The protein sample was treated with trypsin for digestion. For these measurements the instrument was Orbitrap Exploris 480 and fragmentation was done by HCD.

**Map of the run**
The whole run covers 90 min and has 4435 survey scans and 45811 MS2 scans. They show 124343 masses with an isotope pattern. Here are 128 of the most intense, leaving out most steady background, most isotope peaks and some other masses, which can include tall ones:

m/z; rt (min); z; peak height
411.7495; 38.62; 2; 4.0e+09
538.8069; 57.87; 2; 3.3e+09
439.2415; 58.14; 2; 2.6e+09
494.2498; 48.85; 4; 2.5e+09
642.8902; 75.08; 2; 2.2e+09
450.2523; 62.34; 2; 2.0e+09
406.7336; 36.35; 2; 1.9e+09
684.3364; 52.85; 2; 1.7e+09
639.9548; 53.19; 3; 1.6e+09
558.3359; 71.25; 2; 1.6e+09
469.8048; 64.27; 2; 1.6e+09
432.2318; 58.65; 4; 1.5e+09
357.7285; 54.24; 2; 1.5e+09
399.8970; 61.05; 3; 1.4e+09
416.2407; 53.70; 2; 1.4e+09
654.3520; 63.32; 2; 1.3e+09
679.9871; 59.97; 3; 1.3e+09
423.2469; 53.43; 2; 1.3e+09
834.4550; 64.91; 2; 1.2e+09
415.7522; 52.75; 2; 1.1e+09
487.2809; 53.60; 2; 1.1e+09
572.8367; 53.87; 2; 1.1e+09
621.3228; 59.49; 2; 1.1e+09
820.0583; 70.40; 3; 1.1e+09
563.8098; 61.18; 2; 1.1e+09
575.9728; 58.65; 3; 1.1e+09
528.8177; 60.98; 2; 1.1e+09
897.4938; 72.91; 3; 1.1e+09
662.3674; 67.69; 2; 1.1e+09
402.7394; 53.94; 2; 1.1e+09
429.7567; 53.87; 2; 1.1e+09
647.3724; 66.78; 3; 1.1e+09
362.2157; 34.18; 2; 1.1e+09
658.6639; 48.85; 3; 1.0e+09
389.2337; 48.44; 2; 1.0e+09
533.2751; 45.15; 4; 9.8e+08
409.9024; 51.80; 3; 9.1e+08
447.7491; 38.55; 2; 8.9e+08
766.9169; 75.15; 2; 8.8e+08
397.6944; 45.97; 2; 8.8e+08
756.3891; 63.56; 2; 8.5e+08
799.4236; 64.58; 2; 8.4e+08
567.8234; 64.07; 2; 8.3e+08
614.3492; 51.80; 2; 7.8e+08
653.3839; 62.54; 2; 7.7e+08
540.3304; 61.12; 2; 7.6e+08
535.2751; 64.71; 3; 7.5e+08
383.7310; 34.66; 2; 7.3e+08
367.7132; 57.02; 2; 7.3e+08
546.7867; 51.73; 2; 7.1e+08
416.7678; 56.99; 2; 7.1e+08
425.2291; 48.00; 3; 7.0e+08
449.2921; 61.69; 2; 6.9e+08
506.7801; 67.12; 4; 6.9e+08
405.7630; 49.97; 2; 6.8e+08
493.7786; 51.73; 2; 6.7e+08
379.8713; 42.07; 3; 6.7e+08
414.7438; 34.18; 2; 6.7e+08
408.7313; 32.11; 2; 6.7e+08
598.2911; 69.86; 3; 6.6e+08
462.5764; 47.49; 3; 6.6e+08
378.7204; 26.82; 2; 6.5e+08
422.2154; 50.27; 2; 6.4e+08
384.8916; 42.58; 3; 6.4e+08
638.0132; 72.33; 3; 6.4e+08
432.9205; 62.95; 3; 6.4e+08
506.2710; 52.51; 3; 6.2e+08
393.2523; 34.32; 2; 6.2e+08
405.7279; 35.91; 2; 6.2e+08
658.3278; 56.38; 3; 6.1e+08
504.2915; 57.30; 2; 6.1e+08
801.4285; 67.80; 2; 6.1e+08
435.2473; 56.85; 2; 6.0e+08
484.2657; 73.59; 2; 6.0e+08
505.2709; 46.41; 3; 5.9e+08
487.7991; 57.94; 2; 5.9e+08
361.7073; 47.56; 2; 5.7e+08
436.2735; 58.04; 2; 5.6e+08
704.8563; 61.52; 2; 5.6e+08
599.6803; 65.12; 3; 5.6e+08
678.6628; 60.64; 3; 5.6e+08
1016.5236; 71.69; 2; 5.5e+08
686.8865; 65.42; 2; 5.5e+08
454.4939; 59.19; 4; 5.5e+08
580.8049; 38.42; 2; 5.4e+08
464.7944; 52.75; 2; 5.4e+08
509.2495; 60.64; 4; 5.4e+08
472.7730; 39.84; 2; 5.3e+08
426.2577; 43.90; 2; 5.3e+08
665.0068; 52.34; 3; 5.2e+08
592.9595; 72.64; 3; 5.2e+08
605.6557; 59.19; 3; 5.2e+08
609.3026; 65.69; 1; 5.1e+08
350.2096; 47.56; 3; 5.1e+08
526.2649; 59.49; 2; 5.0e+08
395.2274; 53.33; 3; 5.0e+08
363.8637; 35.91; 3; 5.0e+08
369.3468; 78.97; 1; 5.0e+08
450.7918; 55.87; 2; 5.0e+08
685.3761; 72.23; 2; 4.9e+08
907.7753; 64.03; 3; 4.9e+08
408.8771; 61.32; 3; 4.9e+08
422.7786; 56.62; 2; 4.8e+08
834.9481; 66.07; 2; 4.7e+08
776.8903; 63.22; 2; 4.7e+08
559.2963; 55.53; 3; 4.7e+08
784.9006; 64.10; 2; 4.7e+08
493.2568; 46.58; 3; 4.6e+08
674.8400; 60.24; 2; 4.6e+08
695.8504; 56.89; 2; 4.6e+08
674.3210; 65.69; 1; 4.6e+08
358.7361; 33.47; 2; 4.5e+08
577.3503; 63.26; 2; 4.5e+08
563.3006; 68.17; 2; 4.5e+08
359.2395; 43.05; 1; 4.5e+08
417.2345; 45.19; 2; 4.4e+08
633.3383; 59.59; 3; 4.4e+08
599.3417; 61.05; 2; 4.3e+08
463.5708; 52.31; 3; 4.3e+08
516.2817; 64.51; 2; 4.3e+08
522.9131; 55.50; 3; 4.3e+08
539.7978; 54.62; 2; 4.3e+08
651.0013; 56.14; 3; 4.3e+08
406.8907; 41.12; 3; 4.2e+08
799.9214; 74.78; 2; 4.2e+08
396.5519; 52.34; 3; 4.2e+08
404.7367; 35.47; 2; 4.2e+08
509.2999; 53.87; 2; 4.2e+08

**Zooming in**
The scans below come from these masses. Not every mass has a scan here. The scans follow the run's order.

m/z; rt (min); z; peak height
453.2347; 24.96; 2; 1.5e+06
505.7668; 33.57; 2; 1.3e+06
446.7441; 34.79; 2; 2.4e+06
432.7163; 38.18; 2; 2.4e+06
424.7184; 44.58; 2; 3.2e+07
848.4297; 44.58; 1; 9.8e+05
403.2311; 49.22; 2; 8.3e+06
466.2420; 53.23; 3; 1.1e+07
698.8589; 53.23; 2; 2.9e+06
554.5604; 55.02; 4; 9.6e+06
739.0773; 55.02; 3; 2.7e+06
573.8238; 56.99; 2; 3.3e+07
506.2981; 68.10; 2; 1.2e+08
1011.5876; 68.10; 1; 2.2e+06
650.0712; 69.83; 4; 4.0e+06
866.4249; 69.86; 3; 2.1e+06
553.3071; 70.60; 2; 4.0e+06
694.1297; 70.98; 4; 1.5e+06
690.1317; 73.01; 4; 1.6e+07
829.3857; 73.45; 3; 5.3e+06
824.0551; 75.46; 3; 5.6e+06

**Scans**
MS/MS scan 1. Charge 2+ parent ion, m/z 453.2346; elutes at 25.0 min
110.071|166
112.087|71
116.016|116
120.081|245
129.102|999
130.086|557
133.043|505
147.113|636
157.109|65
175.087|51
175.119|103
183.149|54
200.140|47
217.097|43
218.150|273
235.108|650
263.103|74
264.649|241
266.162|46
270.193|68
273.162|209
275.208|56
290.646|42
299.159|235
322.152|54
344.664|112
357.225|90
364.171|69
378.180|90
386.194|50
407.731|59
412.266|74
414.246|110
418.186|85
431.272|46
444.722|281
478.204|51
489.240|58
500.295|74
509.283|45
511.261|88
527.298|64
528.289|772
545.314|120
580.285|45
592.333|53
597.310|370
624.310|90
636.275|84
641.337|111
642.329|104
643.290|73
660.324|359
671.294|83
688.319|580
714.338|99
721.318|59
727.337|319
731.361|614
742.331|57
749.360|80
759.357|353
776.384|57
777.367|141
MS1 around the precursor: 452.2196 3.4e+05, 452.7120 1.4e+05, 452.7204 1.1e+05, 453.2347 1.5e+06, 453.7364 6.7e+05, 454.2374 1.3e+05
Plausible peptides:
#1 RISGNC(cam)AK, probability 0.99
Assignments: 147.113 -> y1 | 218.150 -> y2 | 378.180 -> y3 | 636.275 -> y6 | 749.360 -> y7 | 270.193 -> b2 | 357.225 -> b3 | 414.246 -> b4 | 528.289 -> b5 | 264.649 -> b5++ | 688.319 -> b6 | 344.664 -> b6++ | 759.357 -> b7 | 129.102 -> y1-H2O | 130.086 -> y1-NH3 | 200.140 -> y2-H2O | 511.261 -> b5-NH3 | 671.294 -> b6-NH3 | 742.331 -> b7-NH3 | 500.295 -> a5 | 660.324 -> a6 | 731.361 -> a7 | 444.722 -> precursor-NH3++ | 112.087 -> immonium R-NH3 | 133.043 -> immonium C(cam)

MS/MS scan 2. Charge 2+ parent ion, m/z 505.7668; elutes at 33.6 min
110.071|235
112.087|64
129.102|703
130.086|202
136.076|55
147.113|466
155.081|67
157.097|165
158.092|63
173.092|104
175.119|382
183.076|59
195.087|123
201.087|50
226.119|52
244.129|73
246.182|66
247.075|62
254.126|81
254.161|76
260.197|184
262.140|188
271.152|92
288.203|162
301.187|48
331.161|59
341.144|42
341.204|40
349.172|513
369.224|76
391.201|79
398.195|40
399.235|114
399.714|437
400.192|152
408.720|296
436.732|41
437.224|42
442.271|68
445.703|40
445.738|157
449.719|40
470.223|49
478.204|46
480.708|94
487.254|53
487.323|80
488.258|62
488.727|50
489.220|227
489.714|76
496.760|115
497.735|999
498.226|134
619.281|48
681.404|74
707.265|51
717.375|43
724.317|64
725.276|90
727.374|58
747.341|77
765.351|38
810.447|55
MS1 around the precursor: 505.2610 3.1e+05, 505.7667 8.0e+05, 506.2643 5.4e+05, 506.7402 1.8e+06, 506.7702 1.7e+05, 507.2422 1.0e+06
Plausible peptides:
#1 EAEGHLQVK, probability 0.98
Assignments: 147.113 -> y1 | 246.182 -> y2 | 487.323 -> y4 | 681.404 -> y6 | 341.204 -> y6++ | 810.447 -> y7 | 201.087 -> b2 | 765.351 -> b7 | 129.102 -> y1-H2O | 130.086 -> y1-NH3 | 183.076 -> b2-H2O | 619.281 -> b6-H2O | 747.341 -> b7-H2O | 173.092 -> a2 | 496.760 -> precursor-H2O++ | 110.071 -> immonium H

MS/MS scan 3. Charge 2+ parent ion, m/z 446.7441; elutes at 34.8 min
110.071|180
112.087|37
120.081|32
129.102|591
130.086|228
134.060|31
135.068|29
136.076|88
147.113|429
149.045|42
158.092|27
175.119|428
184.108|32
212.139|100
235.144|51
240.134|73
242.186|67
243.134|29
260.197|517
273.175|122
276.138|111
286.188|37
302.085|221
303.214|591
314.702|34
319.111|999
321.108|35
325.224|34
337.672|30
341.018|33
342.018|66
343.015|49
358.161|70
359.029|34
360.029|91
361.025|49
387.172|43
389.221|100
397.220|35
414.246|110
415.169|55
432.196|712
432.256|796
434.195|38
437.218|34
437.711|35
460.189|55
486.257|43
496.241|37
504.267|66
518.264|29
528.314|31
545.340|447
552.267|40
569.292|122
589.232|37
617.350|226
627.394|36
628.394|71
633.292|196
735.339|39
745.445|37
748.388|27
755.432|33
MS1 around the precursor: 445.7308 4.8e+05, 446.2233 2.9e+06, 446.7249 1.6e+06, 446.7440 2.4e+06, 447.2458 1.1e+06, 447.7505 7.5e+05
Plausible peptides:
#1 KLM(ox)EDLK, probability 0.85
#2 another sequence or form, probability 0.15
Assignments: 147.113 -> y1 | 260.197 -> y2 | 504.267 -> y4 | 242.186 -> b2 | 389.221 -> b3 | 518.264 -> b4 | 633.292 -> b5 | 129.102 -> y1-H2O | 130.086 -> y1-NH3 | 486.257 -> y4-H2O | 325.224 -> b3-CH4SO | 569.292 -> b5-CH4SO

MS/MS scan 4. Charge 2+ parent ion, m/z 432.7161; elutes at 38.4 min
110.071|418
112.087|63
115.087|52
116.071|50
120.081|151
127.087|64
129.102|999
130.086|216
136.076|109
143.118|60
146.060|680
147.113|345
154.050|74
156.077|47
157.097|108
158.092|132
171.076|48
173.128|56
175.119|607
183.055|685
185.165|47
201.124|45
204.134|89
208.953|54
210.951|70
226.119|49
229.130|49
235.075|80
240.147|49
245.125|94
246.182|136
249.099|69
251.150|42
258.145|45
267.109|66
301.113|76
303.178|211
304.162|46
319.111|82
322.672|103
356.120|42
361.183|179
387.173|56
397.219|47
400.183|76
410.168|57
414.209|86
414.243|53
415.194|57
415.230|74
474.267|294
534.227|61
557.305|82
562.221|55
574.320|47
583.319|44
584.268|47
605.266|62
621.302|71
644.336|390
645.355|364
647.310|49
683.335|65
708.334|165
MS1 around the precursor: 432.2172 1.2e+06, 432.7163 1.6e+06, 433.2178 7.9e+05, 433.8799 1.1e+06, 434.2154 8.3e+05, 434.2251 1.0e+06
Plausible peptides:
#1 GVSM(ox)IADR, probability 0.99
Assignments: 175.119 -> y1 | 361.183 -> y3 | 474.267 -> y4 | 621.302 -> y5 | 708.334 -> y6 | 157.097 -> b2 | 158.092 -> y1-NH3 | 557.305 -> y5-CH4SO | 644.336 -> y6-CH4SO | 226.119 -> b3-H2O | 129.102 -> a2 | 112.087 -> immonium R-NH3

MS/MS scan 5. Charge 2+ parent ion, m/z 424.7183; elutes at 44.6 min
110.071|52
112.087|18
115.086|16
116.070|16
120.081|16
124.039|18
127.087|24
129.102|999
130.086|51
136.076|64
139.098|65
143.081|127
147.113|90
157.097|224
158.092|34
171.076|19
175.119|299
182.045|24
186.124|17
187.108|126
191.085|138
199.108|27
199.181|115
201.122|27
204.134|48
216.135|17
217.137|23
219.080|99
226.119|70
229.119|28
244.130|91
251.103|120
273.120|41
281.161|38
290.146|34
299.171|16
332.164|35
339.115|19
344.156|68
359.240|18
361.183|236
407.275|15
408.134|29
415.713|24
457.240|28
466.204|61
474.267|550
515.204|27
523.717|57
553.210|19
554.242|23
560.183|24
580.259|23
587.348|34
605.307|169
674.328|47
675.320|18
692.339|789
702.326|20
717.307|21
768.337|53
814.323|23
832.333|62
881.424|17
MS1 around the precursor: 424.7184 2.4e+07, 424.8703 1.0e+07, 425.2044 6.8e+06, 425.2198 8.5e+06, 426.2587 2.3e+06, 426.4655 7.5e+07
Against scan 4, this peptide measures about 16.00 Da lighter. Shared peaks include scan 4's b2, y1, y3 and y4. Moved by the same mass: scan 4's y5 to 605.307, y6 to 692.339.
Plausible peptides:
#1 GVSMIADR, probability 0.99
Assignments: 175.119 -> y1 | 290.146 -> y2 | 361.183 -> y3 | 474.267 -> y4 | 605.307 -> y5 | 692.339 -> y6 | 157.097 -> b2 | 244.130 -> b3 | 158.092 -> y1-NH3 | 273.120 -> y2-NH3 | 344.156 -> y3-NH3 | 457.240 -> y4-NH3 | 226.119 -> b3-H2O | 129.102 -> a2 | 216.135 -> a3 | 415.713 -> precursor-H2O++ | 187.108 -> internal VS | 191.085 -> internal SM-CO | 219.080 -> internal SM | 332.164 -> internal SMI | 112.087 -> immonium R-NH3

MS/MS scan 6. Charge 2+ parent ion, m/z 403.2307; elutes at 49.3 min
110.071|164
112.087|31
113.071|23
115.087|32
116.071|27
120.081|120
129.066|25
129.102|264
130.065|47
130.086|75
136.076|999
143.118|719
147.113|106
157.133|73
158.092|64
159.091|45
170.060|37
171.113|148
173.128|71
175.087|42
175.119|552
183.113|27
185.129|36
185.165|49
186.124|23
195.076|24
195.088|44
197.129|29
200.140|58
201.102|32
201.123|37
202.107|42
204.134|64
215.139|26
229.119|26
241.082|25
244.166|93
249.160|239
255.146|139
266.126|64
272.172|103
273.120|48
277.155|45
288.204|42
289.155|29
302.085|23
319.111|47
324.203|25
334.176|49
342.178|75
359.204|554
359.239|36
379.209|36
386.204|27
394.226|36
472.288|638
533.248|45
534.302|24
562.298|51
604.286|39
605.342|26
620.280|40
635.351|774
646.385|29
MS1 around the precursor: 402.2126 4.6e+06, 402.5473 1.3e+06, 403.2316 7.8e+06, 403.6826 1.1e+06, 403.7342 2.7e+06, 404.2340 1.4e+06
Plausible peptides:
#1 GLYISPR, probability 0.75
#2 another sequence or form, probability 0.25
Assignments: 175.119 -> y1 | 272.172 -> y2 | 359.204 -> y3 | 472.288 -> y4 | 635.351 -> y5 | 171.113 -> b2 | 334.176 -> b3 | 158.092 -> y1-NH3 | 255.146 -> y2-NH3 | 342.178 -> y3-NH3 | 143.118 -> a2 | 394.226 -> precursor-H2O++ | 173.128 -> internal IS-CO | 183.113 -> internal IS-H2O | 201.123 -> internal IS | 249.160 -> internal LY-CO | 277.155 -> internal LY | 112.087 -> immonium R-NH3 | 136.076 -> immonium Y

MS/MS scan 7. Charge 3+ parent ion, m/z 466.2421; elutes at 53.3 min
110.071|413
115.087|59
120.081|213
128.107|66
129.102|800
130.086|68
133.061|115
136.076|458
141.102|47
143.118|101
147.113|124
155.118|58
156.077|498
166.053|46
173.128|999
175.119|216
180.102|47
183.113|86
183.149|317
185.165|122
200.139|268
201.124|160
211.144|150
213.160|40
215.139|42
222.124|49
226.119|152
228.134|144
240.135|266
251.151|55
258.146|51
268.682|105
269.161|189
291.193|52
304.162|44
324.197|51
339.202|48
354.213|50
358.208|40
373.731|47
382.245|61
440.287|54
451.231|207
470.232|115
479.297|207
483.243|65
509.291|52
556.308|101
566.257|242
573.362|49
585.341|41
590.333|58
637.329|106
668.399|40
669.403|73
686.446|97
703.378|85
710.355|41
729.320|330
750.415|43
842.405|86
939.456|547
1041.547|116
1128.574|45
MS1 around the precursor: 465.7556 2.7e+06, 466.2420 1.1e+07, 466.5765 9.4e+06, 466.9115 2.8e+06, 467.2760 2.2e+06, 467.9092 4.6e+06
Plausible peptides:
#1 SIEKPIYDFER, probability 0.99
Assignments: 175.119 -> y1 | 304.162 -> y2 | 451.231 -> y3 | 226.119 -> y3++ | 566.257 -> y4 | 729.320 -> y5 | 842.405 -> y6 | 939.456 -> y7 | 470.232 -> y7++ | 201.124 -> b2 | 668.399 -> b6 | 183.113 -> b2-H2O | 173.128 -> a2 | 183.149 -> internal PI-CO | 211.144 -> internal PI | 240.135 -> internal EK-H2O | 258.146 -> internal EK | 120.081 -> immonium F | 136.076 -> immonium Y

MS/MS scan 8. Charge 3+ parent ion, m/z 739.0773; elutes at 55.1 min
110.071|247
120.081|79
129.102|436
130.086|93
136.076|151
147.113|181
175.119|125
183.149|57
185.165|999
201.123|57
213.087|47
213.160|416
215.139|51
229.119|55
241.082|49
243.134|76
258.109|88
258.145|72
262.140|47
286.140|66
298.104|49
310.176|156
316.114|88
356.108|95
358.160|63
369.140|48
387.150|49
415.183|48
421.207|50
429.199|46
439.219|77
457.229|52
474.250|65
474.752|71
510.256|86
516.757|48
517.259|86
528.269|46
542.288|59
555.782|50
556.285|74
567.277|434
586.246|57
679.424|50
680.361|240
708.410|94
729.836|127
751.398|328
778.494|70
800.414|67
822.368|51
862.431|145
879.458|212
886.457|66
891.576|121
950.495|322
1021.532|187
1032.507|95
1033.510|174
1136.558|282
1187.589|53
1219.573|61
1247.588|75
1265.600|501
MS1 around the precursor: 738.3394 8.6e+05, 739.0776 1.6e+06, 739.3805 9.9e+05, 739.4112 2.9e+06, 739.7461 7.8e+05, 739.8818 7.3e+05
Plausible peptides:
#1 RVNVPIVLHGSSGVPDEAIQK, probability 0.90
Assignments: 147.113 -> y1 | 800.414 -> y7 | 1187.589 -> y12 | 679.424 -> b6 | 778.494 -> b7 | 891.576 -> b8 | 708.410 -> b14++ | 129.102 -> y1-H2O | 130.086 -> y1-NH3 | 258.145 -> y2-NH3 | 120.081 -> b2-NH3++ | 110.071 -> immonium H
Likely co-fragmented peptide: VIEDAAQAIGAEYK (2+), giving 213.160 -> b2 | 310.176 -> y2 | 439.219 -> y3 | 457.229 -> b4 | 510.256 -> y4 | 528.269 -> b5 | 567.277 -> y5 | 680.361 -> y6 | 751.398 -> y7 | 879.458 -> y8 | 950.495 -> y9 | 1021.532 -> y10 | 1136.558 -> y11 | 1265.600 -> y12

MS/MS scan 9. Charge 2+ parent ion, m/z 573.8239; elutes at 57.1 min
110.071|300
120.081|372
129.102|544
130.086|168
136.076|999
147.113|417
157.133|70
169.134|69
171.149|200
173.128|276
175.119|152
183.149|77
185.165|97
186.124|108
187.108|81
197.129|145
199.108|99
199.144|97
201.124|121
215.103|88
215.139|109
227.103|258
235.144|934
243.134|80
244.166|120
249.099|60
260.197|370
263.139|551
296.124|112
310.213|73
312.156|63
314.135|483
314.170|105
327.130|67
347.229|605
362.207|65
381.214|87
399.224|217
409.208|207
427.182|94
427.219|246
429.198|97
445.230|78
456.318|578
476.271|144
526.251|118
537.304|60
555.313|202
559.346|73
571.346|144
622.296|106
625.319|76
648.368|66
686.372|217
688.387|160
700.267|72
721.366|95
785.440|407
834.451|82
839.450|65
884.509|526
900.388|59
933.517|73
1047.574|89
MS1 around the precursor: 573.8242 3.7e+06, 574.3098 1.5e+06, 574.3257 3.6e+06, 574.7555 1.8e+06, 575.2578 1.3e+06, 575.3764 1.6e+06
Plausible peptides:
#1 VYVVDDPVLK, probability 0.99
Assignments: 147.113 -> y1 | 260.197 -> y2 | 456.318 -> y4 | 571.346 -> y5 | 686.372 -> y6 | 785.440 -> y7 | 884.509 -> y8 | 1047.574 -> y9 | 263.139 -> b2 | 362.207 -> b3 | 129.102 -> y1-H2O | 130.086 -> y1-NH3 | 235.144 -> a2 | 169.134 -> internal PV-CO | 171.149 -> internal VV-CO | 187.108 -> internal VD-CO | 197.129 -> internal PV | 199.144 -> internal VV | 215.103 -> internal VD | 310.213 -> internal PVL | 312.156 -> internal DPV | 314.170 -> internal VVD | 427.182 -> internal VDDP | 429.198 -> internal VVDD | 136.076 -> immonium Y

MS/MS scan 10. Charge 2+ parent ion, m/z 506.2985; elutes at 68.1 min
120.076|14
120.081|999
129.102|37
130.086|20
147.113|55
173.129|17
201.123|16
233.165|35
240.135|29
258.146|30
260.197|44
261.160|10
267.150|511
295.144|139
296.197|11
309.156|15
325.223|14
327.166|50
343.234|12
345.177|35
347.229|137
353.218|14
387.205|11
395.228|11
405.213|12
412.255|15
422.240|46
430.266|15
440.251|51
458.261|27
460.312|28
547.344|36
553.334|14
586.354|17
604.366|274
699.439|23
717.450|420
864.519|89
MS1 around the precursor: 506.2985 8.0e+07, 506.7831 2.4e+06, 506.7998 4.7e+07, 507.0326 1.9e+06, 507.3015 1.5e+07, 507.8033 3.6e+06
Plausible peptides:
#1 FFLGSISLK, probability 0.99
Assignments: 147.113 -> y1 | 260.197 -> y2 | 347.229 -> y3 | 460.312 -> y4 | 547.344 -> y5 | 604.366 -> y6 | 717.450 -> y7 | 864.519 -> y8 | 295.144 -> b2 | 129.102 -> y1-H2O | 130.086 -> y1-NH3 | 586.354 -> y6-H2O | 699.439 -> y7-H2O | 267.150 -> a2 | 173.129 -> internal SI-CO | 201.123 -> internal SI | 233.165 -> internal FL-CO | 240.135 -> internal LGS-H2O | 258.146 -> internal LGS | 261.160 -> internal FL | 345.177 -> internal GSIS | 405.213 -> internal FLGS | 120.081 -> immonium F

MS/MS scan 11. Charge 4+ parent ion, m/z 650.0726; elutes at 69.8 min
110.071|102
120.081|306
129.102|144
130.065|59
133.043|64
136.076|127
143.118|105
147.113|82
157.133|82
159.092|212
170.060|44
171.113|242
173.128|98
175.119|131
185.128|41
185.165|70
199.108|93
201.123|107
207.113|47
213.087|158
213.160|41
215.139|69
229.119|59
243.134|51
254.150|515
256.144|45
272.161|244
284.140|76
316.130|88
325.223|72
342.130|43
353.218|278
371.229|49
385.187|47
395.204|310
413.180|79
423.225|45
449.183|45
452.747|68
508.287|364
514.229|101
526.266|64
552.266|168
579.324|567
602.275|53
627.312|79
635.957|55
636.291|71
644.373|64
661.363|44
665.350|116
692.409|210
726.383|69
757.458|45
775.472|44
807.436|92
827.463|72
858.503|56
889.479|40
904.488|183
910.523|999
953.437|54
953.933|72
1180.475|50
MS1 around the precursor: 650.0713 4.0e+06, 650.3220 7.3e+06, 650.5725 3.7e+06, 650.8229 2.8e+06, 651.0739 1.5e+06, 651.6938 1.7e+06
Plausible peptides:
#1 TPWELVIDFHGHTC(cam)PDIALGYR, probability 0.99
Assignments: 175.119 -> y1 | 395.204 -> y3 | 508.287 -> y4 | 579.324 -> y5 | 692.409 -> y6 | 807.436 -> y7 | 904.488 -> y8 | 452.747 -> y8++ | 199.108 -> b2 | 385.187 -> b3 | 514.229 -> b4 | 627.312 -> b5 | 726.383 -> b6 | 953.437 -> b16++ | 635.957 -> b16+++ | 171.113 -> a2 | 157.133 -> internal IA-CO | 185.128 -> internal IA | 185.165 -> internal LV-CO | 201.123 -> internal ID-CO | 213.087 -> internal PD | 213.160 -> internal LV | 215.139 -> internal EL-CO | 229.119 -> internal ID | 243.134 -> internal EL | 256.144 -> internal PW-CO | 284.140 -> internal PW | 316.130 -> internal WE | 413.180 -> internal PWE | 526.266 -> internal PWEL | 110.071 -> immonium H | 120.081 -> immonium F | 133.043 -> immonium C(cam) | 136.076 -> immonium Y | 159.092 -> immonium W | 636.291 -> b16+++ isotope | 953.933 -> b16++ isotope

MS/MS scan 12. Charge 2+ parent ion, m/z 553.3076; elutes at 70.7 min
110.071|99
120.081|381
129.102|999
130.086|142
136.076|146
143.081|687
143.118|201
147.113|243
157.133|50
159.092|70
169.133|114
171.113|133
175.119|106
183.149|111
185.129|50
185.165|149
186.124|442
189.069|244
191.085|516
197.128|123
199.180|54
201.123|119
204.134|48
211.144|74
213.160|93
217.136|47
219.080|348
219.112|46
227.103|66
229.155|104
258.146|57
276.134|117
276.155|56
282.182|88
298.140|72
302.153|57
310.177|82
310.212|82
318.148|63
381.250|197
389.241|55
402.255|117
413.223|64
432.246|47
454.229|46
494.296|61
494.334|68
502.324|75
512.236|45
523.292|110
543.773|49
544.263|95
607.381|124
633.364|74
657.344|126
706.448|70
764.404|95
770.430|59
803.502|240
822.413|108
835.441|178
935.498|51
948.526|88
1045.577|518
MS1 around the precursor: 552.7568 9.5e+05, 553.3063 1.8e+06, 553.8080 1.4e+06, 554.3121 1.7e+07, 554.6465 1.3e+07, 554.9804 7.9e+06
Plausible peptides:
#1 VALGWFLDGK, probability 0.99
Assignments: 147.113 -> y1 | 204.134 -> y2 | 432.246 -> y4 | 822.413 -> y7 | 935.498 -> y8 | 171.113 -> b2 | 129.102 -> y1-H2O | 130.086 -> y1-NH3 | 186.124 -> y2-H2O | 143.118 -> a2 | 120.081 -> immonium F | 159.092 -> immonium W

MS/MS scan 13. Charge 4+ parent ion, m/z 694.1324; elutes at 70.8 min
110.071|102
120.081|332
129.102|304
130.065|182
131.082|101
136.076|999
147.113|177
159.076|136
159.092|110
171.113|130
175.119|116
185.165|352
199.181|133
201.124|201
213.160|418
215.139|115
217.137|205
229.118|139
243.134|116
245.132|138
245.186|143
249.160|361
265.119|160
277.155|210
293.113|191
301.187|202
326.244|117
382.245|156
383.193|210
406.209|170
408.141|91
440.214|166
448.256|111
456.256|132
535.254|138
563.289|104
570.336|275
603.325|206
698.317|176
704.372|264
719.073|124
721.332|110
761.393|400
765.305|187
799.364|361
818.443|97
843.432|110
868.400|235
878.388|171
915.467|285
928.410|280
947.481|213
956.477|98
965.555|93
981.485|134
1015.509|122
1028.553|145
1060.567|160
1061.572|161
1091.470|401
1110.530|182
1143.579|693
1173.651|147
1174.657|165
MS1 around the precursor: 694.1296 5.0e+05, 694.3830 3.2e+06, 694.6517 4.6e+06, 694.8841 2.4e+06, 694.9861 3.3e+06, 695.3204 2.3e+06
Plausible peptides:
#1 MLVM(ox)QPQGLMDIIAKYNIKPGAVAR, probability 0.80
#2 MLVMQPQGLM(ox)DIIAKYNIKPGAVAR, probability 0.10
These differ only in where the modification sits.
Assignments for the first candidate: 175.119 -> y1 | 570.336 -> y6 | 965.555 -> y18++ | 719.073 -> y20+++ | 245.132 -> b2 | 456.256 -> y5-NH3 | 277.155 -> y6-NH3++ | 217.137 -> a2 | 136.076 -> immonium Y
Likely co-fragmented peptide: SAAQYEDIIYETYEGMAK (3+), giving 147.113 -> y1 | 159.076 -> b2 | 406.209 -> y4 | 535.254 -> y5 | 698.317 -> y6 | 765.305 -> b7 | 799.364 -> y7 | 878.388 -> b8 | 928.410 -> y8 | 1091.470 -> y9

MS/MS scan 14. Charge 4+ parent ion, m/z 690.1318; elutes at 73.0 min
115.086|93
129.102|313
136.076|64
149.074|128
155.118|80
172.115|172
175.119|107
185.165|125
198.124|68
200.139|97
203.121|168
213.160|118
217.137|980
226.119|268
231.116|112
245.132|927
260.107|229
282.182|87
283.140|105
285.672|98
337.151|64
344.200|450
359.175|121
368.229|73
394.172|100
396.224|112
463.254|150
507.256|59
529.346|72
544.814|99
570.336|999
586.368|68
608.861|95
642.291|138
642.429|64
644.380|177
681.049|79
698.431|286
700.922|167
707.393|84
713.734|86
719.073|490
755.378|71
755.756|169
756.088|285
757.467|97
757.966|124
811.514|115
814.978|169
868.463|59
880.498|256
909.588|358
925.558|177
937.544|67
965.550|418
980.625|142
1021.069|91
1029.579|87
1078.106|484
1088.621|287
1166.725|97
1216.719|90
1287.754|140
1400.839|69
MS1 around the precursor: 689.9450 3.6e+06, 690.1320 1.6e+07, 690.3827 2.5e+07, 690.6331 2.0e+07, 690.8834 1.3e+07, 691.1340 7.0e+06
Plausible peptides:
#1 MLVMQPQGLMDIIAKYNIKPGAVAR, probability 0.99
Assignments: 175.119 -> y1 | 570.336 -> y6 | 285.672 -> y6++ | 698.431 -> y7 | 811.514 -> y8 | 925.558 -> y9 | 1088.621 -> y10 | 544.814 -> y10++ | 1216.719 -> y11 | 608.861 -> y11++ | 1287.754 -> y12 | 644.380 -> y12++ | 1400.839 -> y13 | 700.922 -> y13++ | 757.467 -> y14++ | 814.978 -> y15++ | 880.498 -> y16++ | 965.550 -> y18++ | 1029.579 -> y19++ | 1078.106 -> y20++ | 719.073 -> y20+++ | 245.132 -> b2 | 344.200 -> b3 | 1021.069 -> y19-NH3++ | 217.137 -> a2 | 185.165 -> internal LV-CO | 198.124 -> internal QP-CO | 200.139 -> internal AK | 203.121 -> internal VM-CO | 213.160 -> internal LV | 226.119 -> internal QP | 231.116 -> internal VM | 260.107 -> internal MQ | 283.140 -> internal PQG | 359.175 -> internal VMQ | 396.224 -> internal PQGL | 642.291 -> internal PQGLMD | 136.076 -> immonium Y | 757.966 -> y14++ isotope

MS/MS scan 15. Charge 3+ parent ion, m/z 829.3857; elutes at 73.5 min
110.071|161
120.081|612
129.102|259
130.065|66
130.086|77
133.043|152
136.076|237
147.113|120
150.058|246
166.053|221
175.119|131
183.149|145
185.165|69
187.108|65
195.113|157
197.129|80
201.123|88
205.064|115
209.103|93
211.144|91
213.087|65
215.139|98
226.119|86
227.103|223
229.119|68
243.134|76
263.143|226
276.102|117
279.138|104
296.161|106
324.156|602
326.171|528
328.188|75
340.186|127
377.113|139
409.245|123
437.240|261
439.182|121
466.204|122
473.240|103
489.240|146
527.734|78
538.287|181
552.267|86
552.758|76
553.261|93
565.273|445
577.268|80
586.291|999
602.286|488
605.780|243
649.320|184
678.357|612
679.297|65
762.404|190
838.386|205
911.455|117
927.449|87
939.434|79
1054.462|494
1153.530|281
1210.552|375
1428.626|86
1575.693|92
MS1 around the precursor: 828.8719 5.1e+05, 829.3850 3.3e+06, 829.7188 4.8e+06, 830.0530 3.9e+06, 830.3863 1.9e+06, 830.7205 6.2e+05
Plausible peptides:
#1 HAGAEVIC(cam)TDVGM(ox)AFPLDPPELM, probability 0.99
Assignments: 150.058 -> y1 | 263.143 -> y2 | 489.240 -> y4 | 586.291 -> y5 | 911.455 -> y8 | 209.103 -> b2 | 466.204 -> b5 | 565.273 -> b6 | 678.357 -> b7 | 838.386 -> b8 | 939.434 -> b9 | 1054.462 -> b10 | 527.734 -> b10++ | 1153.530 -> b11 | 577.268 -> b11++ | 1210.552 -> b12 | 605.780 -> b12++ | 679.297 -> b13++ | 1428.626 -> b14 | 1575.693 -> b15 | 183.149 -> internal PL-CO | 195.113 -> internal PP | 201.123 -> internal EV-CO | 205.064 -> internal GM(ox) | 211.144 -> internal PL | 213.087 -> internal DP | 215.139 -> internal EL-CO | 227.103 -> internal PE | 229.119 -> internal EV | 243.134 -> internal EL | 276.102 -> internal GM(ox)A | 324.156 -> internal PPE | 326.171 -> internal PLD | 340.186 -> internal PEL | 377.113 -> internal C(cam)TD | 437.240 -> internal PPEL | 439.182 -> internal DPPE | 473.240 -> internal FPLD | 649.320 -> internal PLDPPE | 110.071 -> immonium H | 120.081 -> immonium F | 133.043 -> immonium C(cam)

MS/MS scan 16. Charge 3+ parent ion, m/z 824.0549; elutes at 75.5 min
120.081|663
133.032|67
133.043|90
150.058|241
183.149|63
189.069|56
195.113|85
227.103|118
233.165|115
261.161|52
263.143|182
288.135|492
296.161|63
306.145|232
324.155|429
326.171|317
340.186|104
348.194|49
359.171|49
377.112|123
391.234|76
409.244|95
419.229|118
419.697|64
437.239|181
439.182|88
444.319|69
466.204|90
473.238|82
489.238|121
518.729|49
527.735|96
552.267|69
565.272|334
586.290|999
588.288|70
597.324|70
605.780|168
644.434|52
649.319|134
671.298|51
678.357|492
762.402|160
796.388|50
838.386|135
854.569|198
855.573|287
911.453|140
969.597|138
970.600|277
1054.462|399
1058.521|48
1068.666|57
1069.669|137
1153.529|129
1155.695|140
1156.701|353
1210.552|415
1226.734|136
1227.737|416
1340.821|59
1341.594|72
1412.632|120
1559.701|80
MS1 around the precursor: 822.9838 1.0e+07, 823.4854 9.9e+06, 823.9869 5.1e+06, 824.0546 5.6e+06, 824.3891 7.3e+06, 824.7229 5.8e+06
Compared with scan 15, the neutral mass is about 15.99 Da lighter. Recurring here: scan 15's b11, b12, b12++, y1, y2, y4, y5 and y8. Moved by the same mass, divided by the ion's charge: scan 15's b13++ to 671.298, b14 to 1412.632, b15 to 1559.701.
Plausible peptides:
#1 HAGAEVIC(cam)TDVGMAFPLDPPELM, probability 0.99
Assignments: 150.058 -> y1 | 263.143 -> y2 | 489.238 -> y4 | 586.290 -> y5 | 911.453 -> y8 | 1058.521 -> y9 | 466.204 -> b5 | 565.272 -> b6 | 678.357 -> b7 | 838.386 -> b8 | 419.697 -> b8++ | 1054.462 -> b10 | 527.735 -> b10++ | 1153.529 -> b11 | 1210.552 -> b12 | 605.780 -> b12++ | 1341.594 -> b13 | 671.298 -> b13++ | 1412.632 -> b14 | 1559.701 -> b15 | 796.388 -> y7-H2O | 518.729 -> b10-H2O++ | 189.069 -> internal GM | 195.113 -> internal PP | 227.103 -> internal PE | 306.145 -> internal PPE-H2O | 324.155 -> internal PPE | 326.171 -> internal PLD | 340.186 -> internal PEL | 377.112 -> internal C(cam)TD | 437.239 -> internal PPEL | 439.182 -> internal DPPE | 473.238 -> internal FPLD | 649.319 -> internal PLDPPE | 120.081 -> immonium F | 133.043 -> immonium C(cam)

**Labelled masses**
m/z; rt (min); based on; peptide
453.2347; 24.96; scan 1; RISGNC(cam)AK
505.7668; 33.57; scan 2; EAEGHLQVK
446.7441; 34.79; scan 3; KLM(ox)EDLK
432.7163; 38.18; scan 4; GVSM(ox)IADR
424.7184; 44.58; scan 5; GVSMIADR
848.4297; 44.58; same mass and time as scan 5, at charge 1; GVSMIADR
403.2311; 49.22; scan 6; GLYISPR (uncertain)
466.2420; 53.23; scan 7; SIEKPIYDFER
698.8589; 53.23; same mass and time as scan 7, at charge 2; SIEKPIYDFER
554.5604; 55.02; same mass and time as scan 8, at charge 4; RVNVPIVLHGSSGVPDEAIQK
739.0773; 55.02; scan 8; RVNVPIVLHGSSGVPDEAIQK
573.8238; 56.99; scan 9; VYVVDDPVLK
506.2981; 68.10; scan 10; FFLGSISLK
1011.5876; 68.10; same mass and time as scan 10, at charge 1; FFLGSISLK
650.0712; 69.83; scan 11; TPWELVIDFHGHTC(cam)PDIALGYR
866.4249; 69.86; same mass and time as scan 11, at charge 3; TPWELVIDFHGHTC(cam)PDIALGYR
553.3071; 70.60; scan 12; VALGWFLDGK
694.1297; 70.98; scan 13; MLVM(ox)QPQGLMDIIAKYNIKPGAVAR (site uncertain)
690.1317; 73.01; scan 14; MLVMQPQGLMDIIAKYNIKPGAVAR
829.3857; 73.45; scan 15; HAGAEVIC(cam)TDVGM(ox)AFPLDPPELM
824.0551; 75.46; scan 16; HAGAEVIC(cam)TDVGMAFPLDPPELM